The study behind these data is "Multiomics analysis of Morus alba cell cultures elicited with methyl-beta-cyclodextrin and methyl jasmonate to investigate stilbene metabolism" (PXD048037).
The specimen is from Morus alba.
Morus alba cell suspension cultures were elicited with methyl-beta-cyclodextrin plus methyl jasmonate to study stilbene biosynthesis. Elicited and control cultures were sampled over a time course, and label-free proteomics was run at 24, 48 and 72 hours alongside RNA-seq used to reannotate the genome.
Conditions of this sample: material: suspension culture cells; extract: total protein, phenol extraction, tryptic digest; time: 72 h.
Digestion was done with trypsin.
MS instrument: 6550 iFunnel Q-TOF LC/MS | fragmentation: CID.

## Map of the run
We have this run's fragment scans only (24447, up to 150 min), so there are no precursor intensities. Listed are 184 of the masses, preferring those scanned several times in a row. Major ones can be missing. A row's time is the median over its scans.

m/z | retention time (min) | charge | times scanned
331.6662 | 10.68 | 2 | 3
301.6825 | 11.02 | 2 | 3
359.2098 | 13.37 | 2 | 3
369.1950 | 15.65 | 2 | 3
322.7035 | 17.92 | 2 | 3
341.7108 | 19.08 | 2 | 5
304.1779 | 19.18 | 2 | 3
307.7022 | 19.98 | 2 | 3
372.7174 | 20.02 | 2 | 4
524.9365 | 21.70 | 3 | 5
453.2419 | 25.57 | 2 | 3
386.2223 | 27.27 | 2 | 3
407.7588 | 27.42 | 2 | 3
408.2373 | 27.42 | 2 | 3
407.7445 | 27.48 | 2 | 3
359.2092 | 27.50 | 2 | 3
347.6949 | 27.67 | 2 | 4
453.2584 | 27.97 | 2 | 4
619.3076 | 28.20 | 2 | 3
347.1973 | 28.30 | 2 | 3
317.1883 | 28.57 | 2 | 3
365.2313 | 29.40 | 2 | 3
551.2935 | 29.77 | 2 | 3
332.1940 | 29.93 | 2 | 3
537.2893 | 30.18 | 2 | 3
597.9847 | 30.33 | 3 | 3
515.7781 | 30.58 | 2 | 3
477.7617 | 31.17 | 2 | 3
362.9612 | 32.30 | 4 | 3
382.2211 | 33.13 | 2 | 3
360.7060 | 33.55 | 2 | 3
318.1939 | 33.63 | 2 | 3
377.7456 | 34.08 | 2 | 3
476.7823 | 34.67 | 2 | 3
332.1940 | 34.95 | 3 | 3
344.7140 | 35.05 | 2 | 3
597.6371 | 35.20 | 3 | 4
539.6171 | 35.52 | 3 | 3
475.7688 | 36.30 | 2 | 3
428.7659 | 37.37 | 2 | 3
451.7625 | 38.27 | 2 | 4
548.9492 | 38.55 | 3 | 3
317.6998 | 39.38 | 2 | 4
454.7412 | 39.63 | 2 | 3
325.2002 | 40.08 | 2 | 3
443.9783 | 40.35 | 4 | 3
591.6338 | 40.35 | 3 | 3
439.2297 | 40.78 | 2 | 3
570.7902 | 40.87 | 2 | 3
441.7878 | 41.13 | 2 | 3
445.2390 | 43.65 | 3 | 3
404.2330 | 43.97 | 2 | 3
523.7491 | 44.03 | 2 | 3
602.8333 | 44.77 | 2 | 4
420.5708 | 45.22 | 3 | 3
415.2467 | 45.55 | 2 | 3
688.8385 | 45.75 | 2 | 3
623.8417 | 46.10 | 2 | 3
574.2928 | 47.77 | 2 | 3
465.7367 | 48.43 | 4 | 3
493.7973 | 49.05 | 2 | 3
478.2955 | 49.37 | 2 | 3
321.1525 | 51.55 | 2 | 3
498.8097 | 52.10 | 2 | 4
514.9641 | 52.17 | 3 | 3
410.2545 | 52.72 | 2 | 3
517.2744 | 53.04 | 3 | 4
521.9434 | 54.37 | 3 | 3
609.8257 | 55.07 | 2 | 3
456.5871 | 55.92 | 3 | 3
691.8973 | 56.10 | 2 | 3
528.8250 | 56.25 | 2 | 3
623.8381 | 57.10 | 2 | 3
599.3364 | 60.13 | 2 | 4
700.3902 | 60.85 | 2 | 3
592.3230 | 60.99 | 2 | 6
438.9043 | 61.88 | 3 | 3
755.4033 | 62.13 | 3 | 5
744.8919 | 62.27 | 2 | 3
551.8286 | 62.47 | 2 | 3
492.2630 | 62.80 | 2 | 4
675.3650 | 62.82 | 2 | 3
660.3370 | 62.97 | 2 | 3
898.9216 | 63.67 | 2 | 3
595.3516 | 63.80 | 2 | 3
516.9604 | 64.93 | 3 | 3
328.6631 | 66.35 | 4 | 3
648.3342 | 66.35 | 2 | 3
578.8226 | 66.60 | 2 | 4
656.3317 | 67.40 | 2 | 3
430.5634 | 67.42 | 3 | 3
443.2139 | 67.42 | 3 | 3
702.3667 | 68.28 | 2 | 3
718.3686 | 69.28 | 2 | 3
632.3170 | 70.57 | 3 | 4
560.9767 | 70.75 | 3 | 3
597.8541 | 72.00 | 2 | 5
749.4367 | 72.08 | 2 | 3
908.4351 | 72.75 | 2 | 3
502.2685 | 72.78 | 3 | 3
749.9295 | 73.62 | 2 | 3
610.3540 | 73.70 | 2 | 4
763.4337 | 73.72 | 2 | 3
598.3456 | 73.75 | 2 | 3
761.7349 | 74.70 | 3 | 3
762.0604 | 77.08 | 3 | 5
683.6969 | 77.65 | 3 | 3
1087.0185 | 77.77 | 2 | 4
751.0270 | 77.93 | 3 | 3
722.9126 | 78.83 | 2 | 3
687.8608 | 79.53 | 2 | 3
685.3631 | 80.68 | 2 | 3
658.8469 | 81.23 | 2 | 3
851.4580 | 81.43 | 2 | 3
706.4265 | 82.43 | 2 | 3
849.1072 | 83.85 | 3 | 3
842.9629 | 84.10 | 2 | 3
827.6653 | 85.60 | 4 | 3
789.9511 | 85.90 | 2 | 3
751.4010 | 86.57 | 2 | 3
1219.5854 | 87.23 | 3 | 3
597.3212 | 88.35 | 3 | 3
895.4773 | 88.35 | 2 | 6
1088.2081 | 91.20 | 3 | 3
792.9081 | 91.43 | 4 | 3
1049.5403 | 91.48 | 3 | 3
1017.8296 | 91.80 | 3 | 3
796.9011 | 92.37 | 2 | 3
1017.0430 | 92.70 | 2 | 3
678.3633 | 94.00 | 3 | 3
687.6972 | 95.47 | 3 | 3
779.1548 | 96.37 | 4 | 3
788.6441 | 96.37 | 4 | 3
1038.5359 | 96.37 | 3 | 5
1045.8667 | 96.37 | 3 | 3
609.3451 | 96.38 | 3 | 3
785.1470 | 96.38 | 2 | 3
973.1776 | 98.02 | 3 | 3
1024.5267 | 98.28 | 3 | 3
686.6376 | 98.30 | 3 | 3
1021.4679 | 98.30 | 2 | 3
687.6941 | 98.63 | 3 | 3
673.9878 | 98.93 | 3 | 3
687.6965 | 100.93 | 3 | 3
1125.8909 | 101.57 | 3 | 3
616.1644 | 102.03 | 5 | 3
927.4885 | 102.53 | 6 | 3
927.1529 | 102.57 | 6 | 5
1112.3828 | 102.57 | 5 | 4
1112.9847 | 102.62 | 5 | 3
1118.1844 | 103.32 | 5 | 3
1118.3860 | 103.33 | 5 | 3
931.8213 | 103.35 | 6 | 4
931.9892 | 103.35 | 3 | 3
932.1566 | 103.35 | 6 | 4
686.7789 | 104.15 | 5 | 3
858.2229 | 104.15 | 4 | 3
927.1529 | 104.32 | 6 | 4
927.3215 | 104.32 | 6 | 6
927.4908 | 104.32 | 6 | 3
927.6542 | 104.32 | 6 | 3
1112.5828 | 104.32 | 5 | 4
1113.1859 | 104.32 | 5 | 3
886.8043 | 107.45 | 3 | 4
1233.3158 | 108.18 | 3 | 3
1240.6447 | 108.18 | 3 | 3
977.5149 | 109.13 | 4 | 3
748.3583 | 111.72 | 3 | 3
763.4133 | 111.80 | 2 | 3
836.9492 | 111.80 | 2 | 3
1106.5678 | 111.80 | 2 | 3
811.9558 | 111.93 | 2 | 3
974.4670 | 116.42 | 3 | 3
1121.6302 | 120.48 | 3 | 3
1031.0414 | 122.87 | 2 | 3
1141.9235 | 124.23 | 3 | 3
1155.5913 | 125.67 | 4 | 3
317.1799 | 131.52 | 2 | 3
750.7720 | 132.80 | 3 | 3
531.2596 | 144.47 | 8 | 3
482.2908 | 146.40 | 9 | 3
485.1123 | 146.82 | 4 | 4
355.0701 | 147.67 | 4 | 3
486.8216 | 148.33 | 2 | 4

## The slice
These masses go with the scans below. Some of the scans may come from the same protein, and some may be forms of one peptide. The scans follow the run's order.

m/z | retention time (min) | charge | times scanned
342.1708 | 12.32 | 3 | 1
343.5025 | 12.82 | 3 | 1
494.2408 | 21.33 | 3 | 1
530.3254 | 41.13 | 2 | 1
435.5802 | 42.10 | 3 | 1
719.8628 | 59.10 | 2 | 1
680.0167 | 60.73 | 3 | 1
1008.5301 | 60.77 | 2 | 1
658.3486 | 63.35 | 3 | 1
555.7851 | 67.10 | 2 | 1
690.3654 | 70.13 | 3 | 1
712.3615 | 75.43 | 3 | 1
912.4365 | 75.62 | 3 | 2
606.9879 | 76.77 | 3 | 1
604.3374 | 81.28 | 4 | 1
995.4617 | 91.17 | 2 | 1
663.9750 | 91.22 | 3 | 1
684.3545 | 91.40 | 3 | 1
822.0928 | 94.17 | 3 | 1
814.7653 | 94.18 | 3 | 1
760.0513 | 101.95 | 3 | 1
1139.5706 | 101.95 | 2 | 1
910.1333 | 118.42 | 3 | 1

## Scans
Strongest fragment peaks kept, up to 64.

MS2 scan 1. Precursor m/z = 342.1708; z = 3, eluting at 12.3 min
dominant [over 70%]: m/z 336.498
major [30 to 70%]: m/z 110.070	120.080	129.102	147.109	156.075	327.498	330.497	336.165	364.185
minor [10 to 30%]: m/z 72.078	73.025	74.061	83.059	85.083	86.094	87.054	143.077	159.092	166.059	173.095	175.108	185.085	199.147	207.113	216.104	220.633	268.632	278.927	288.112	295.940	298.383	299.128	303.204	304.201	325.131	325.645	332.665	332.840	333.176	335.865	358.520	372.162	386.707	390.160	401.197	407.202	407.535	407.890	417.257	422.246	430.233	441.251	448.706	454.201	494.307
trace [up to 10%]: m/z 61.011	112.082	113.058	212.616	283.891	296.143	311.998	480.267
Labelled peaks:
74.06 → y1²⁺
303.20 → y3
220.63 → y4²⁺
386.71 → y7²⁺
430.23 → y8²⁺
166.06 → b1
390.16 → b7²⁺
129.10 → y1-H2O
422.25 → y4-H2O
372.16 → a3
336.17 → parent-H2O³⁺
336.50 → parent-NH3³⁺
72.08 → immonium V
87.05 → immonium N
110.07 → immonium H
120.08 → immonium F
Peptide candidates:
* (fo)-HSFANHGVK (very weak)
From: Dihydrolipoyl dehydrogenase (L484_026150, W9R882, Morus notabilis), if the peptide is right

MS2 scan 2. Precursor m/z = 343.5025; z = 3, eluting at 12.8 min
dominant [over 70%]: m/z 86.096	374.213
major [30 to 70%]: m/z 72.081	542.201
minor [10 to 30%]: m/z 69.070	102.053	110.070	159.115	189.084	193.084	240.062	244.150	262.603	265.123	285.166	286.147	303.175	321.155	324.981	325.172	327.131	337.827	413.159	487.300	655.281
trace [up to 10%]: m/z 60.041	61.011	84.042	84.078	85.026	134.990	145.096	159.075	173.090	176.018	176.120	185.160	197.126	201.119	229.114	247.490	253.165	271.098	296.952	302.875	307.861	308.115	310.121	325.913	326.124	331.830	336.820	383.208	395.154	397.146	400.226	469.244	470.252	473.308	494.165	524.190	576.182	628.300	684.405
Labelled peaks:
303.18 → y2
374.21 → y3
487.30 → y4
244.15 → y4²⁺
326.12 → b3
413.16 → b4
542.20 → b5
655.28 → b6
285.17 → y2-H2O
286.15 → y2-NH3
308.12 → b3-H2O
395.15 → b4-H2O
524.19 → b5-H2O
262.60 → b5-H2O²⁺
337.83 → parent-NH3³⁺
84.04 → immonium E-H2O
86.10 → immonium L/I
102.05 → immonium E
110.07 → immonium H
Peptide candidates:
* HMGSELAQR (very strong)
From: mitochondrial processing peptidase (L484_021009, W9QID6, Morus notabilis)

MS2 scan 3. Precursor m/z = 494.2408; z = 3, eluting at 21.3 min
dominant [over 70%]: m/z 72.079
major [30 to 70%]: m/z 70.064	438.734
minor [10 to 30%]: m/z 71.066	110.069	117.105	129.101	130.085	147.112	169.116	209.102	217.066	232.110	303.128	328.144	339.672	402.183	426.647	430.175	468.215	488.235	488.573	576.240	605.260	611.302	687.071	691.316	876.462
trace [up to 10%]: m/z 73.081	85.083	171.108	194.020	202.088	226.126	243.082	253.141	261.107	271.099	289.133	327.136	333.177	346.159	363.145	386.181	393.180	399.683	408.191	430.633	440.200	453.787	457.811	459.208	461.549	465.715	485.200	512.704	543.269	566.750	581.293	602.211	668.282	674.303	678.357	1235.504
Labelled peaks:
147.11 → y1
678.36 → y6
339.67 → y6²⁺
876.46 → y8
438.73 → y8²⁺
611.30 → y11²⁺
691.32 → y12²⁺
605.26 → b5
402.18 → b7²⁺
129.10 → y1-H2O
130.09 → y1-NH3
393.18 → b7-H2O²⁺
232.11 → a2
488.24 → parent-H2O³⁺
488.57 → parent-NH3³⁺
209.10 → internal HA
346.16 → internal HAH
70.06 → immonium P
72.08 → immonium V
110.07 → immonium H
71.07 → immonium P+i
73.08 → immonium V+i
Peptide candidates:
* VC(cam)HAHPTMSEALK (strong)
From: Dihydrolipoyl dehydrogenase (L484_026150, W9R882, Morus notabilis)

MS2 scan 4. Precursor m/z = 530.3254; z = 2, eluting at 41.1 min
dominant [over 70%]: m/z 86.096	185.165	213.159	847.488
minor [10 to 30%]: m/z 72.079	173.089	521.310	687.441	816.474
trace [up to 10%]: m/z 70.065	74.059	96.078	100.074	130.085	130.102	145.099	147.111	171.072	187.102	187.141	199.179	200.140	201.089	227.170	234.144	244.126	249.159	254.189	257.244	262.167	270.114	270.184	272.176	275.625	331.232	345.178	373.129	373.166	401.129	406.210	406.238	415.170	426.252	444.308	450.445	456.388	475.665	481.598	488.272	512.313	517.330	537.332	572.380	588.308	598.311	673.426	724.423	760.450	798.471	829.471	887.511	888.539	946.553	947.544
Labelled peaks:
147.11 → y1
331.23 → y3
572.38 → y6
673.43 → y7
760.45 → y8
847.49 → y9
946.55 → y10
213.16 → b2
488.27 → b5
130.09 → y1-NH3
829.47 → y9-H2O
598.31 → b7-H2O
185.17 → a2
521.31 → parent-H2O²⁺
72.08 → immonium V
74.06 → immonium T
86.10 → immonium L/I
Peptide candidates:
* IVSSTGALALK (very strong)
From: Dihydrolipoyl dehydrogenase (L484_026150, W9R882, Morus notabilis)

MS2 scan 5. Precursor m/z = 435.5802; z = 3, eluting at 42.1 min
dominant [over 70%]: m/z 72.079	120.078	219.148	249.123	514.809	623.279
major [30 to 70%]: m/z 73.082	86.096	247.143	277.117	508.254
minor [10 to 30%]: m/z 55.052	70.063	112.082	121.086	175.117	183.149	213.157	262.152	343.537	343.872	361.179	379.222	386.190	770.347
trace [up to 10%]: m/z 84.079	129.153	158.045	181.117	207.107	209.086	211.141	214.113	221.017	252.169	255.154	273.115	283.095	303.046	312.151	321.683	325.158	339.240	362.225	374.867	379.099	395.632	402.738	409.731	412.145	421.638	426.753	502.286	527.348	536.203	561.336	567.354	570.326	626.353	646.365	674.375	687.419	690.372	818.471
Labelled peaks:
175.12 → y1
262.15 → y2
181.12 → y3²⁺
561.34 → y5
690.37 → y6
818.47 → y7
514.81 → y9²⁺
277.12 → b2
570.33 → y10-H2O²⁺
249.12 → a2
339.24 → internal PIK
70.06 → immonium P
72.08 → immonium V
86.10 → immonium L/I
120.08 → immonium F
Peptide candidates:
* FEPIKESIVSR (very strong)
From: Thiamine thiazole synthase, chloroplastic (THI1, W9S2E9, Morus notabilis)

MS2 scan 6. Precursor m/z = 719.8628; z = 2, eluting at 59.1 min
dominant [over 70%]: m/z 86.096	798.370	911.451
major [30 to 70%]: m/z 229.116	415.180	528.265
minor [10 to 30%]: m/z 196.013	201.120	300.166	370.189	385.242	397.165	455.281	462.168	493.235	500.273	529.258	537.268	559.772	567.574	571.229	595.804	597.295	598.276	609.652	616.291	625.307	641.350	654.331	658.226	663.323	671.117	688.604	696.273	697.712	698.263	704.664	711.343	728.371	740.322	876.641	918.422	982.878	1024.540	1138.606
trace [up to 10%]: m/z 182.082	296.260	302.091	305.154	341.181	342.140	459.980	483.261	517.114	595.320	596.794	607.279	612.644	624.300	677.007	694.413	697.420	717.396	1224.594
Labelled peaks:
537.27 → y4
624.30 → y5
711.34 → y6
798.37 → y7
911.45 → y8
1024.54 → y9
663.32 → y12²⁺
229.12 → b2
415.18 → b4
528.27 → b5
641.35 → b6
728.37 → b7
305.15 → y2-NH3
607.28 → y5-NH3
596.79 → y11-H2O²⁺
597.30 → y11-NH3²⁺
397.17 → b4-H2O
201.12 → a2
86.10 → immonium L/I
Peptide candidates:
* LDADILSSSNTFR (very strong)
From: Putative S-adenosylmethionine-dependent methyltransferase (L484_016217, W9SAB6, Morus notabilis)

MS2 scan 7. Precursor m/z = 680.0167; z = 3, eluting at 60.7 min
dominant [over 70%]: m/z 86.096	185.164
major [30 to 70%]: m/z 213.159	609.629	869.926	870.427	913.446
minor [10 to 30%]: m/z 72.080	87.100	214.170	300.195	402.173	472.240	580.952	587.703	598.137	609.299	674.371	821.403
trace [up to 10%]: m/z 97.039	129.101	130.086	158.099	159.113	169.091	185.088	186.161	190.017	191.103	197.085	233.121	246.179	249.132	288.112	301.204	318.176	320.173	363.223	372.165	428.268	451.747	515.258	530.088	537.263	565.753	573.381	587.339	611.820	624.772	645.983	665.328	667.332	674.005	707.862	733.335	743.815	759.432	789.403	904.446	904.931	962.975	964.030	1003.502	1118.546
Labelled peaks:
246.18 → y2
674.37 → y7
789.40 → y8
451.75 → y9²⁺
821.40 → y16²⁺
869.93 → y17²⁺
913.45 → y18²⁺
609.30 → y18³⁺
962.98 → y19²⁺
213.16 → b2
300.20 → b3
129.10 → y1-H2O
130.09 → y1-NH3
904.45 → y18-H2O²⁺
904.93 → y18-NH3²⁺
1118.55 → b11-H2O
185.16 → a2
674.01 → parent-H2O³⁺
72.08 → immonium V
86.10 → immonium L/I
87.10 → immonium L/I+i
609.63 → y18³⁺+i
870.43 → y17²⁺+i
Peptide candidates:
* LVSPSEVSVDTIDGGNTVVK with a sodium ion in place of a proton (+21.982 Da); the site is not settled (weak)
From: Dihydrolipoyl dehydrogenase (L484_026150, W9R882, Morus notabilis), if the peptide is right

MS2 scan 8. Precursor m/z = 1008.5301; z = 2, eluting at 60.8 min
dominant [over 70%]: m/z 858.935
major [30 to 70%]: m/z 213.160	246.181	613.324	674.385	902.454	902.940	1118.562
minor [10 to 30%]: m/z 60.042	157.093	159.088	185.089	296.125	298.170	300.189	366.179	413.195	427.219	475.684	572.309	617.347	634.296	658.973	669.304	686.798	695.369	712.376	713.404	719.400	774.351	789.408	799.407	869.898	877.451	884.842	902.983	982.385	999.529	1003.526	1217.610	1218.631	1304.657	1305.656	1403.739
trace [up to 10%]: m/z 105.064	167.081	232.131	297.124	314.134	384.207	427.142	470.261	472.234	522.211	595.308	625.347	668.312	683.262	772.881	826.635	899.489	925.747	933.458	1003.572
Labelled peaks:
246.18 → y2
674.39 → y7
789.41 → y8
1003.53 → y10
1118.56 → y11
1304.66 → y13
1403.74 → y14
858.94 → y17²⁺
902.45 → y18²⁺
213.16 → b2
300.19 → b3
613.32 → b6
712.38 → b7
799.41 → b8
595.31 → b6-H2O
999.53 → parent-H2O²⁺
296.13 → internal PSE-H2O
314.13 → internal PSE
1305.66 → y13+i
Peptide candidates:
* LVSPSEVSVDTIDGGNTVVK (very strong)
From: Dihydrolipoyl dehydrogenase (L484_026150, W9R882, Morus notabilis)

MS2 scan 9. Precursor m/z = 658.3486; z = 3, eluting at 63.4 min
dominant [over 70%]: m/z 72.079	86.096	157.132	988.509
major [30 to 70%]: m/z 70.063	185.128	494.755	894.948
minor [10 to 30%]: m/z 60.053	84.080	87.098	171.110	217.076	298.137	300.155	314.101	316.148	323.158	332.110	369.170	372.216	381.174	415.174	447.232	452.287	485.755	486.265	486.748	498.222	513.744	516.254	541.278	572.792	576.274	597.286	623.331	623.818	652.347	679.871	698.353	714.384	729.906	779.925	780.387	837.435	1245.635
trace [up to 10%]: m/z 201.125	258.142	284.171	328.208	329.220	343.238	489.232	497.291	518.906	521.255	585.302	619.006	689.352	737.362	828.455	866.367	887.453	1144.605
Labelled peaks:
284.17 → y2
447.23 → y3
576.27 → y4
689.35 → y5
988.51 → y8
494.76 → y8²⁺
1144.61 → y10
572.79 → y10²⁺
1245.64 → y11
623.33 → y11²⁺
679.87 → y12²⁺
779.93 → y14²⁺
837.44 → y15²⁺
894.95 → y16²⁺
185.13 → b2
300.16 → b3
415.17 → b4
485.76 → y8-H2O²⁺
498.22 → b5-H2O
597.29 → b6-H2O
157.13 → a2
652.35 → parent-H2O³⁺
258.14 → internal TGV
298.14 → internal DTV-H2O
316.15 → internal DTV
70.06 → immonium P
72.08 → immonium V
84.08 → immonium K-NH3
86.10 → immonium L/I
87.10 → immonium L/I+i
Peptide candidates:
* ALDDTVITGVPTTIEYHK (very strong)
From: Biotin carboxylase (L484_008219, W9RVM8, Morus notabilis)

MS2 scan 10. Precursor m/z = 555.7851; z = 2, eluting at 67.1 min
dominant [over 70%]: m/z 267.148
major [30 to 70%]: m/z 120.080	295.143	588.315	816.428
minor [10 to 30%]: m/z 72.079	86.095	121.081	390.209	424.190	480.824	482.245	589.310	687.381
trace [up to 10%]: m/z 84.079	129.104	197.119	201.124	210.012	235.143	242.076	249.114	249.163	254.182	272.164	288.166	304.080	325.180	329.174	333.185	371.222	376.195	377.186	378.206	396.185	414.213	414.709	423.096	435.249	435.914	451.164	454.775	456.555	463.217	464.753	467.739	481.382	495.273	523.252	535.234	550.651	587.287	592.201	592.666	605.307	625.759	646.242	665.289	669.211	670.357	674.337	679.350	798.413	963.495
Labelled peaks:
390.21 → y3
588.32 → y5
687.38 → y6
816.43 → y7
963.50 → y8
482.25 → y8²⁺
295.14 → b2
424.19 → b3
523.25 → b4
670.36 → y6-NH3
798.41 → y7-H2O
267.15 → a2
396.19 → a3
72.08 → immonium V
120.08 → immonium F
Peptide candidates:
* FFEVPTGWK (very strong)
From: phosphoglucomutase (alpha-D-glucose-1,6-bisphosphate-dependent) (L484_011993, W9RGV2, Morus notabilis)

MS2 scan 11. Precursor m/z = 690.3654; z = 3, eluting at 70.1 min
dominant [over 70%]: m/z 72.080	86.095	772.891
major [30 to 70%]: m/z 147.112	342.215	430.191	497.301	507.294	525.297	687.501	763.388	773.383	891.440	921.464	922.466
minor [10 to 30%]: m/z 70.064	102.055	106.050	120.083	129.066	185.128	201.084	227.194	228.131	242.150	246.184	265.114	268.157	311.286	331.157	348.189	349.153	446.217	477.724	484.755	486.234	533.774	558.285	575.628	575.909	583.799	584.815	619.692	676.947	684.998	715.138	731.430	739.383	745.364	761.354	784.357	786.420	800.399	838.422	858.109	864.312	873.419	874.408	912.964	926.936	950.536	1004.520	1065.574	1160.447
Labelled peaks:
147.11 → y1
246.18 → y2
763.39 → y7
891.44 → y8
446.22 → y8²⁺
1004.52 → y9
772.89 → y15²⁺
921.46 → y18²⁺
129.07 → b2
228.13 → b3
525.30 → b6
1065.57 → b12
558.29 → y5-NH3
745.36 → y7-H2O
873.42 → y8-H2O
874.41 → y8-NH3
912.96 → y18-NH3²⁺
507.29 → b6-H2O
201.08 → internal EA
242.15 → internal LQ
70.06 → immonium P
72.08 → immonium V
86.10 → immonium L/I
102.06 → immonium E
Peptide candidates:
* AGVPTVPGSEGLLQSTEEAVK (strong)
From: Biotin carboxylase (L484_008219, W9RVM8, Morus notabilis)

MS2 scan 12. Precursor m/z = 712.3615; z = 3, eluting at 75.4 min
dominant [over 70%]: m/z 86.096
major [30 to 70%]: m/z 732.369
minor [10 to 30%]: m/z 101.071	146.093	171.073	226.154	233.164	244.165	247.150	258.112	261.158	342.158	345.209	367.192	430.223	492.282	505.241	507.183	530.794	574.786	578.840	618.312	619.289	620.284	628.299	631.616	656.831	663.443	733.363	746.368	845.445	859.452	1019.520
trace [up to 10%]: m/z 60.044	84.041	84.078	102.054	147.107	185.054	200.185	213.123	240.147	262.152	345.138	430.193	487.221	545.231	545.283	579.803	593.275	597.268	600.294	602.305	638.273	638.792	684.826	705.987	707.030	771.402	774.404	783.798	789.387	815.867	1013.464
Labelled peaks:
244.17 → y2
345.21 → y3
505.24 → y4
619.29 → y5
732.37 → y6
845.45 → y7
1019.52 → y9
574.79 → y10²⁺
261.16 → b2
618.31 → b5
859.45 → b8
226.15 → y2-H2O
600.29 → b5-H2O
233.16 → a2
345.14 → internal QES
60.04 → immonium S
86.10 → immonium L/I
101.07 → immonium Q
102.05 → immonium E
Peptide candidates:
* IFVEELGAQESSLLNC(cam)TPK (very strong)
From: phosphoglucomutase (alpha-D-glucose-1,6-bisphosphate-dependent) (L484_011993, W9RGV2, Morus notabilis)

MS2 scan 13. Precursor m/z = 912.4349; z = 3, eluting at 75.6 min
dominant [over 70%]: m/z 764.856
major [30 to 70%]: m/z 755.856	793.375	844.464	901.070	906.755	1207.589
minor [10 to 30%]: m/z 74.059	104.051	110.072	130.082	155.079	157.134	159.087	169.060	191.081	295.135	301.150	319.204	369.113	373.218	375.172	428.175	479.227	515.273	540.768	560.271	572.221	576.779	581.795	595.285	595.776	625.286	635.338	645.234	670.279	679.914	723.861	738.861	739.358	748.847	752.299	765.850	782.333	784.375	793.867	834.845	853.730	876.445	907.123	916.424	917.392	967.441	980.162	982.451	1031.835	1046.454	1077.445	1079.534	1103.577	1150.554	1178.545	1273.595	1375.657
Labelled peaks: -
Peptide candidates: unassigned

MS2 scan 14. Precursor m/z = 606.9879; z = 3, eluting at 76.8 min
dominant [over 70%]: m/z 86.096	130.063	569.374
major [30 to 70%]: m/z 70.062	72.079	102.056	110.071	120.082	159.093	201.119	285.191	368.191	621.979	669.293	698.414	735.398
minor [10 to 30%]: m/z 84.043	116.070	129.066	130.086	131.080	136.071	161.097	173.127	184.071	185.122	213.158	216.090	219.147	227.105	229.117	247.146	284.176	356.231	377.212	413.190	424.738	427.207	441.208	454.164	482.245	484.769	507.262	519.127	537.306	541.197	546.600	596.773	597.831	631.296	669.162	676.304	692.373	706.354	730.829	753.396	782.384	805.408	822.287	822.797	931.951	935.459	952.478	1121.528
Labelled peaks:
569.37 → y5
285.19 → y5²⁺
698.41 → y6
692.37 → b7
935.46 → b9
1121.53 → b10
356.23 → y3-NH3
70.06 → immonium P
72.08 → immonium V
84.04 → immonium E-H2O
86.10 → immonium L/I
102.06 → immonium E
110.07 → immonium H
159.09 → immonium W
Peptide candidates:
* (ac)-AGIGHITQDWEPVVVR (strong)
From: Multiprotein-bridging factor 1a (L484_010357, W9RNQ5, Morus notabilis)

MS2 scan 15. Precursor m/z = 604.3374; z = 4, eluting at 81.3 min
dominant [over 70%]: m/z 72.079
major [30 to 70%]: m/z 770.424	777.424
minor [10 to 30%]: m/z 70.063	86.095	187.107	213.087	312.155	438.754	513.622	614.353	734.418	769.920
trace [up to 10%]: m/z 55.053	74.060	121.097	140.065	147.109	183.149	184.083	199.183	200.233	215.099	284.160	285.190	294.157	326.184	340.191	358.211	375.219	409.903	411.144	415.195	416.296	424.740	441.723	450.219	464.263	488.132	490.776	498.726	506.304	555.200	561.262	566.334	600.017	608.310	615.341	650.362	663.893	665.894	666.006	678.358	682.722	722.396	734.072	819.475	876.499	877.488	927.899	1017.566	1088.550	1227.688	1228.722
Labelled peaks:
74.06 → y1²⁺
416.30 → y3
1017.57 → y8
1227.69 → y10
614.35 → y10²⁺
409.90 → y10³⁺
663.89 → y11²⁺
769.92 → y13²⁺
513.62 → y13³⁺
819.48 → y14²⁺
734.07 → y20³⁺
215.10 → b2
678.36 → b7
777.42 → b8
876.50 → b9
438.75 → b9²⁺
187.11 → a2
650.36 → a7
213.09 → internal PD
294.16 → internal GVH
312.16 → internal VPD
70.06 → immonium P
72.08 → immonium V
86.10 → immonium L/I
770.42 → y13²⁺+i
Peptide candidates:
* DVGVHGLVVPDVPLEETEILRK (strong)
From: Indole-3-glycerol phosphate lyase (L484_012558, W9QCL1, Morus notabilis)

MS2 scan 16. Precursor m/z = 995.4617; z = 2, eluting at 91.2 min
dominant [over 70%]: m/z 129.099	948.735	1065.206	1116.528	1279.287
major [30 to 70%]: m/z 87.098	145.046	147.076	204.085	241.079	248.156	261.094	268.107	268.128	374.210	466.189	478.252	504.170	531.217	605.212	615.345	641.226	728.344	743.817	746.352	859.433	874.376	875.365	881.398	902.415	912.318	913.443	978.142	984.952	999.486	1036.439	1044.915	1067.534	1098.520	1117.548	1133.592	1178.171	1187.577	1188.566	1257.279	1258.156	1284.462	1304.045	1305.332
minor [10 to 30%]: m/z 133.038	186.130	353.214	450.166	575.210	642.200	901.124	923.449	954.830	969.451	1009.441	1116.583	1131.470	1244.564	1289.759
Labelled peaks:
478.25 → y4
746.35 → y6
859.43 → y7
1187.58 → y10
902.42 → y15²⁺
575.21 → b5
874.38 → b8
1131.47 → b10
1244.56 → b11
728.34 → y6-H2O
913.44 → y8-NH3
1098.52 → y9-H2O
Peptide candidates:
* ADC(cam)LDDLAWAIMHETTK (strong)
From: mitochondrial processing peptidase (L484_021009, W9QID6, Morus notabilis)

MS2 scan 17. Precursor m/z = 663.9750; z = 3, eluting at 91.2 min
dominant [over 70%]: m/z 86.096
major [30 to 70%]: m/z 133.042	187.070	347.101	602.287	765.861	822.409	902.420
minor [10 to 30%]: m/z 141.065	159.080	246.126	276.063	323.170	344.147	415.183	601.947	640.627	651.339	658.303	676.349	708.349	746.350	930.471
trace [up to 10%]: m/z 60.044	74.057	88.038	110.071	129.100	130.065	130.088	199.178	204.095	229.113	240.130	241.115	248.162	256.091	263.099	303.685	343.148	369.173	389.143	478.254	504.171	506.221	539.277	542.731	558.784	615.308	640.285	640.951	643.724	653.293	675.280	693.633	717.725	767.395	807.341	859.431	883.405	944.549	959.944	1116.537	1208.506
The same neutral mass as scan 16, in a different charge state and at about the same time. The peaks in common include that scan's y4, y6, y7 and y15²⁺.
Labelled peaks:
248.16 → y2
478.25 → y4
615.31 → y5
746.35 → y6
859.43 → y7
930.47 → y8
1116.54 → y9
558.78 → y9²⁺
708.35 → y12²⁺
765.86 → y13²⁺
822.41 → y14²⁺
902.42 → y15²⁺
601.95 → y15³⁺
959.94 → y16²⁺
187.07 → b2
347.10 → b3
130.09 → y1-NH3
658.30 → parent-NH3³⁺
276.06 → internal DC(cam)
344.15 → internal LDD
415.18 → internal DDLA
86.10 → immonium L/I
88.04 → immonium D
110.07 → immonium H
133.04 → immonium C(cam)
Peptide candidates:
* ADC(cam)LDDLAWAIMHETTK (very strong)
From: mitochondrial processing peptidase (L484_021009, W9QID6, Morus notabilis)

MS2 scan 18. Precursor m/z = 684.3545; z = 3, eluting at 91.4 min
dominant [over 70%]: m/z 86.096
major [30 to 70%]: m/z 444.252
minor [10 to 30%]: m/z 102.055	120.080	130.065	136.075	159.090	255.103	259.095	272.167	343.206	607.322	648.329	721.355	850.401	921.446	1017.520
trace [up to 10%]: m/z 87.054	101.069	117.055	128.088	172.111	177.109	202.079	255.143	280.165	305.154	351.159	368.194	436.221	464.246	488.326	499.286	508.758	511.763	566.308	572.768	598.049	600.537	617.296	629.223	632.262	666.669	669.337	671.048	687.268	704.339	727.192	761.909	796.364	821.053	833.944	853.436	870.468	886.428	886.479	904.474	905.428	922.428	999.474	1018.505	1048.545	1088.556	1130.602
Labelled peaks: -
Peptide candidates: no confident match

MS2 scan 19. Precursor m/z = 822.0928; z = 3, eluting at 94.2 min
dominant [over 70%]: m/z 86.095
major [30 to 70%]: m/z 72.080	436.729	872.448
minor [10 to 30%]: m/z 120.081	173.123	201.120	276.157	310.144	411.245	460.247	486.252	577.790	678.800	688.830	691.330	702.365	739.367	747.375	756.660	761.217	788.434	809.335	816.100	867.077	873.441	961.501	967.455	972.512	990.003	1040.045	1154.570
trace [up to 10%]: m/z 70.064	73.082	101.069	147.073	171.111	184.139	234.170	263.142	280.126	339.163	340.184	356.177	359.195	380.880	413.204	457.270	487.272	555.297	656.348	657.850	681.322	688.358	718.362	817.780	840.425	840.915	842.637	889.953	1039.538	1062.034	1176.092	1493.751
Labelled peaks:
460.25 → y4
688.36 → y6
872.45 → y8
436.73 → y8²⁺
702.37 → y13²⁺
840.43 → y15²⁺
889.95 → y16²⁺
990.00 → y18²⁺
1039.54 → y19²⁺
1176.09 → y22²⁺
171.11 → b2
486.25 → b5
1493.75 → b14
816.10 → parent-H2O³⁺
413.20 → internal PSLD
70.06 → immonium P
72.08 → immonium V
86.10 → immonium L/I
120.08 → immonium F
1040.05 → y19²⁺+i
Peptide candidates:
* LGSEVTVVEFAPEIVPSLDGEVR with a sodium ion in place of a proton (+21.982 Da) (unlocalised) (strong)
From: Dihydrolipoyl dehydrogenase (L484_026150, W9R882, Morus notabilis)

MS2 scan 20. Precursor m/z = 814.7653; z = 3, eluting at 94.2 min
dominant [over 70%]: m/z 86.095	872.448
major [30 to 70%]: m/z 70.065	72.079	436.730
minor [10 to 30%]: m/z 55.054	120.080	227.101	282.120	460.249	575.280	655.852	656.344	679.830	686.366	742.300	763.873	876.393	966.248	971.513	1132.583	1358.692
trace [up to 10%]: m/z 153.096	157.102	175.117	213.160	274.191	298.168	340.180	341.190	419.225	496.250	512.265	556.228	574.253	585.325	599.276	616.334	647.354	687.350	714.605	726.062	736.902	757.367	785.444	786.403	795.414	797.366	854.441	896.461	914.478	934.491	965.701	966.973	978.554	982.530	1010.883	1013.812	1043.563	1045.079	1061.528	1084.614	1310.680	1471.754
Relative to scan 19, this peptide measures about 21.98 Da lighter. Shared peaks include that scan's y4, y8 and y8²⁺. Shifted by that mass: that scan's b14 to 1471.75.
Labelled peaks:
175.12 → y1
274.19 → y2
460.25 → y4
575.28 → y5
872.45 → y8
436.73 → y8²⁺
971.51 → y9
1084.61 → y10
1310.68 → y12
655.85 → y12²⁺
686.37 → b7
785.44 → b8
914.48 → b9
1132.58 → b11
1358.69 → b13
1471.75 → b14
854.44 → y8-H2O
896.46 → b9-H2O
213.16 → internal IV
227.10 → internal PE
70.07 → immonium P
72.08 → immonium V
86.10 → immonium L/I
120.08 → immonium F
Peptide candidates:
* LGSEVTVVEFAPEIVPSLDGEVR (very strong)
From: Dihydrolipoyl dehydrogenase (L484_026150, W9R882, Morus notabilis)

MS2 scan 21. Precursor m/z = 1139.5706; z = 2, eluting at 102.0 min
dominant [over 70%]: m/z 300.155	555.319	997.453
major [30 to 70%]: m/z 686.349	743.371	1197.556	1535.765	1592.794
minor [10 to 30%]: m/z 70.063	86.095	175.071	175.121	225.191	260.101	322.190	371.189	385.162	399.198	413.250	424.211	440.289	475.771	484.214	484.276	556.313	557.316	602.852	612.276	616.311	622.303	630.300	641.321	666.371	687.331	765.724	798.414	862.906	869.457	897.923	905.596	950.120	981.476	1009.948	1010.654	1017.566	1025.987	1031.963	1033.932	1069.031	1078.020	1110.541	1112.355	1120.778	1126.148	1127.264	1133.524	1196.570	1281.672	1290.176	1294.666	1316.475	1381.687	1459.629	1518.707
Labelled peaks: -
Peptide candidates: unidentified

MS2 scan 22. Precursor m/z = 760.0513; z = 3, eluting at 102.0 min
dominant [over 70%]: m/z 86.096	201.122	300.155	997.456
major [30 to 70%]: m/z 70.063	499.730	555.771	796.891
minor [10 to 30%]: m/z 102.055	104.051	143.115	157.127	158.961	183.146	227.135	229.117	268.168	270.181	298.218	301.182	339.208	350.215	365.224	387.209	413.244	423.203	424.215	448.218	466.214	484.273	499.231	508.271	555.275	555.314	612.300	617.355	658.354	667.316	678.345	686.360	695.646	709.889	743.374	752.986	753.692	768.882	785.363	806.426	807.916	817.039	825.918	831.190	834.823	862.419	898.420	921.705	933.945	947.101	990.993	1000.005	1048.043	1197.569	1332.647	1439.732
Labelled peaks: -
Peptide candidates: none found

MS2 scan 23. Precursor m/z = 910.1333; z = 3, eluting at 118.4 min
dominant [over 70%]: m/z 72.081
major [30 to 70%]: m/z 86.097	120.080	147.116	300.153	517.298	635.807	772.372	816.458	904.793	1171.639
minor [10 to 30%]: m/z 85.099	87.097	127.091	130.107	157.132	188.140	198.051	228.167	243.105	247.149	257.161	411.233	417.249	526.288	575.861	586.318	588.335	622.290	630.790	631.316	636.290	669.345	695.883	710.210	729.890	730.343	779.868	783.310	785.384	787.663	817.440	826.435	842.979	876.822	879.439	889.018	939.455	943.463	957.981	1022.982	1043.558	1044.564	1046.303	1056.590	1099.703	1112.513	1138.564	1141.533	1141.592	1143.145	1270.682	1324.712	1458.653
Labelled peaks:
517.30 → y4
588.34 → y5
816.46 → y7
1043.56 → y9
1171.64 → y10
586.32 → y10²⁺
1270.68 → y11
300.15 → b3
772.37 → b8
1141.53 → b12
257.16 → y2-H2O
1324.71 → y12-NH3
157.13 → a2
417.25 → internal FVAV
72.08 → immonium V
86.10 → immonium L/I
120.08 → immonium F
1044.56 → y9+i
Peptide candidates:
* LADLGC(cam)AAGPNTFVAVQNIIDALEQK (strong)
From: Putative S-adenosylmethionine-dependent methyltransferase (L484_016217, W9SAB6, Morus notabilis)

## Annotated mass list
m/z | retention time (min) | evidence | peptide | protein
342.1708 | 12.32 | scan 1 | (fo)-HSFANHGVK (only a guess) | Dihydrolipoyl dehydrogenase (W9R882), if the peptide is right
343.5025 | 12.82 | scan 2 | HMGSELAQR | mitochondrial processing peptidase (W9QID6)
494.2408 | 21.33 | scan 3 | VC(cam)HAHPTMSEALK | Dihydrolipoyl dehydrogenase (W9R882)
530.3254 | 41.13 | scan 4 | IVSSTGALALK | Dihydrolipoyl dehydrogenase (W9R882)
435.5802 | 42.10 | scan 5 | FEPIKESIVSR | THI1
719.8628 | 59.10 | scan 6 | LDADILSSSNTFR | Putative S-adenosylmethionine-dependent methyltransferase (W9SAB6)
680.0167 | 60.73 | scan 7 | LVSPSEVSVDTIDGGNTVVK + a sodium ion in place of a proton (+21.982 Da) (site open) (only a guess) | Dihydrolipoyl dehydrogenase (W9R882), if the peptide is right
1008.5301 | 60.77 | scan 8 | LVSPSEVSVDTIDGGNTVVK | Dihydrolipoyl dehydrogenase (W9R882)
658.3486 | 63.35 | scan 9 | ALDDTVITGVPTTIEYHK | Biotin carboxylase (W9RVM8)
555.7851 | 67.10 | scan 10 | FFEVPTGWK | phosphoglucomutase (alpha-D-glucose-1,6-bisphosphate-dependent) (W9RGV2)
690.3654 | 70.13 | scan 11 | AGVPTVPGSEGLLQSTEEAVK | Biotin carboxylase (W9RVM8)
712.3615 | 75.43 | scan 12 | IFVEELGAQESSLLNC(cam)TPK | phosphoglucomutase (alpha-D-glucose-1,6-bisphosphate-dependent) (W9RGV2)
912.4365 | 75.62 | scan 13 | no label | -
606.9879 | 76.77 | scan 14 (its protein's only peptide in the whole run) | (ac)-AGIGHITQDWEPVVVR | Multiprotein-bridging factor 1a (W9RNQ5) (rests on one peptide)
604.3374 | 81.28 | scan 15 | DVGVHGLVVPDVPLEETEILRK | Indole-3-glycerol phosphate lyase (W9QCL1)
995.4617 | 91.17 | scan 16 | ADC(cam)LDDLAWAIMHETTK | mitochondrial processing peptidase (W9QID6)
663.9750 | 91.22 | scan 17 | ADC(cam)LDDLAWAIMHETTK | mitochondrial processing peptidase (W9QID6)
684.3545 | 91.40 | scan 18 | no label | -
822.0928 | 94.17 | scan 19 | LGSEVTVVEFAPEIVPSLDGEVR with a sodium ion in place of a proton (+21.982 Da); the site is not settled | Dihydrolipoyl dehydrogenase (W9R882)
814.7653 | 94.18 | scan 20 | LGSEVTVVEFAPEIVPSLDGEVR | Dihydrolipoyl dehydrogenase (W9R882)
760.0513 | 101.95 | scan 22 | no label | -
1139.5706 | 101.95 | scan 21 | no label | -
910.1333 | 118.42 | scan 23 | LADLGC(cam)AAGPNTFVAVQNIIDALEQK | Putative S-adenosylmethionine-dependent methyltransferase (W9SAB6)

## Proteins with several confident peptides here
- Scans 2, 16 and 17: 2 peptides of mitochondrial processing peptidase (L484_021009, W9QID6, Morus notabilis). These scans cover residues 377-385 and 416-432 of its 534 residues.
- Scans 3, 4, 8, 19 and 20: 4 peptides of Dihydrolipoyl dehydrogenase (L484_026150, W9R882, Morus notabilis). These scans cover residues 151-170, 195-205, 230-252 and 476-488 of its 501 residues. Scans 1 and 7 may belong here too.
- Scans 6 and 23: 2 peptides of Putative S-adenosylmethionine-dependent methyltransferase (L484_016217, W9SAB6, Morus notabilis). These scans cover residues 46-84 of its 355 residues.
- Scans 9 and 11: 2 peptides of Biotin carboxylase (L484_008219, W9RVM8, Morus notabilis). These scans cover residues 192-212 and 472-489 of its 534 residues.
- Scans 10 and 12: 2 peptides of phosphoglucomutase (alpha-D-glucose-1,6-bisphosphate-dependent) (L484_011993, W9RGV2, Morus notabilis). These scans cover residues 240-258 and 362-370 of its 582 residues.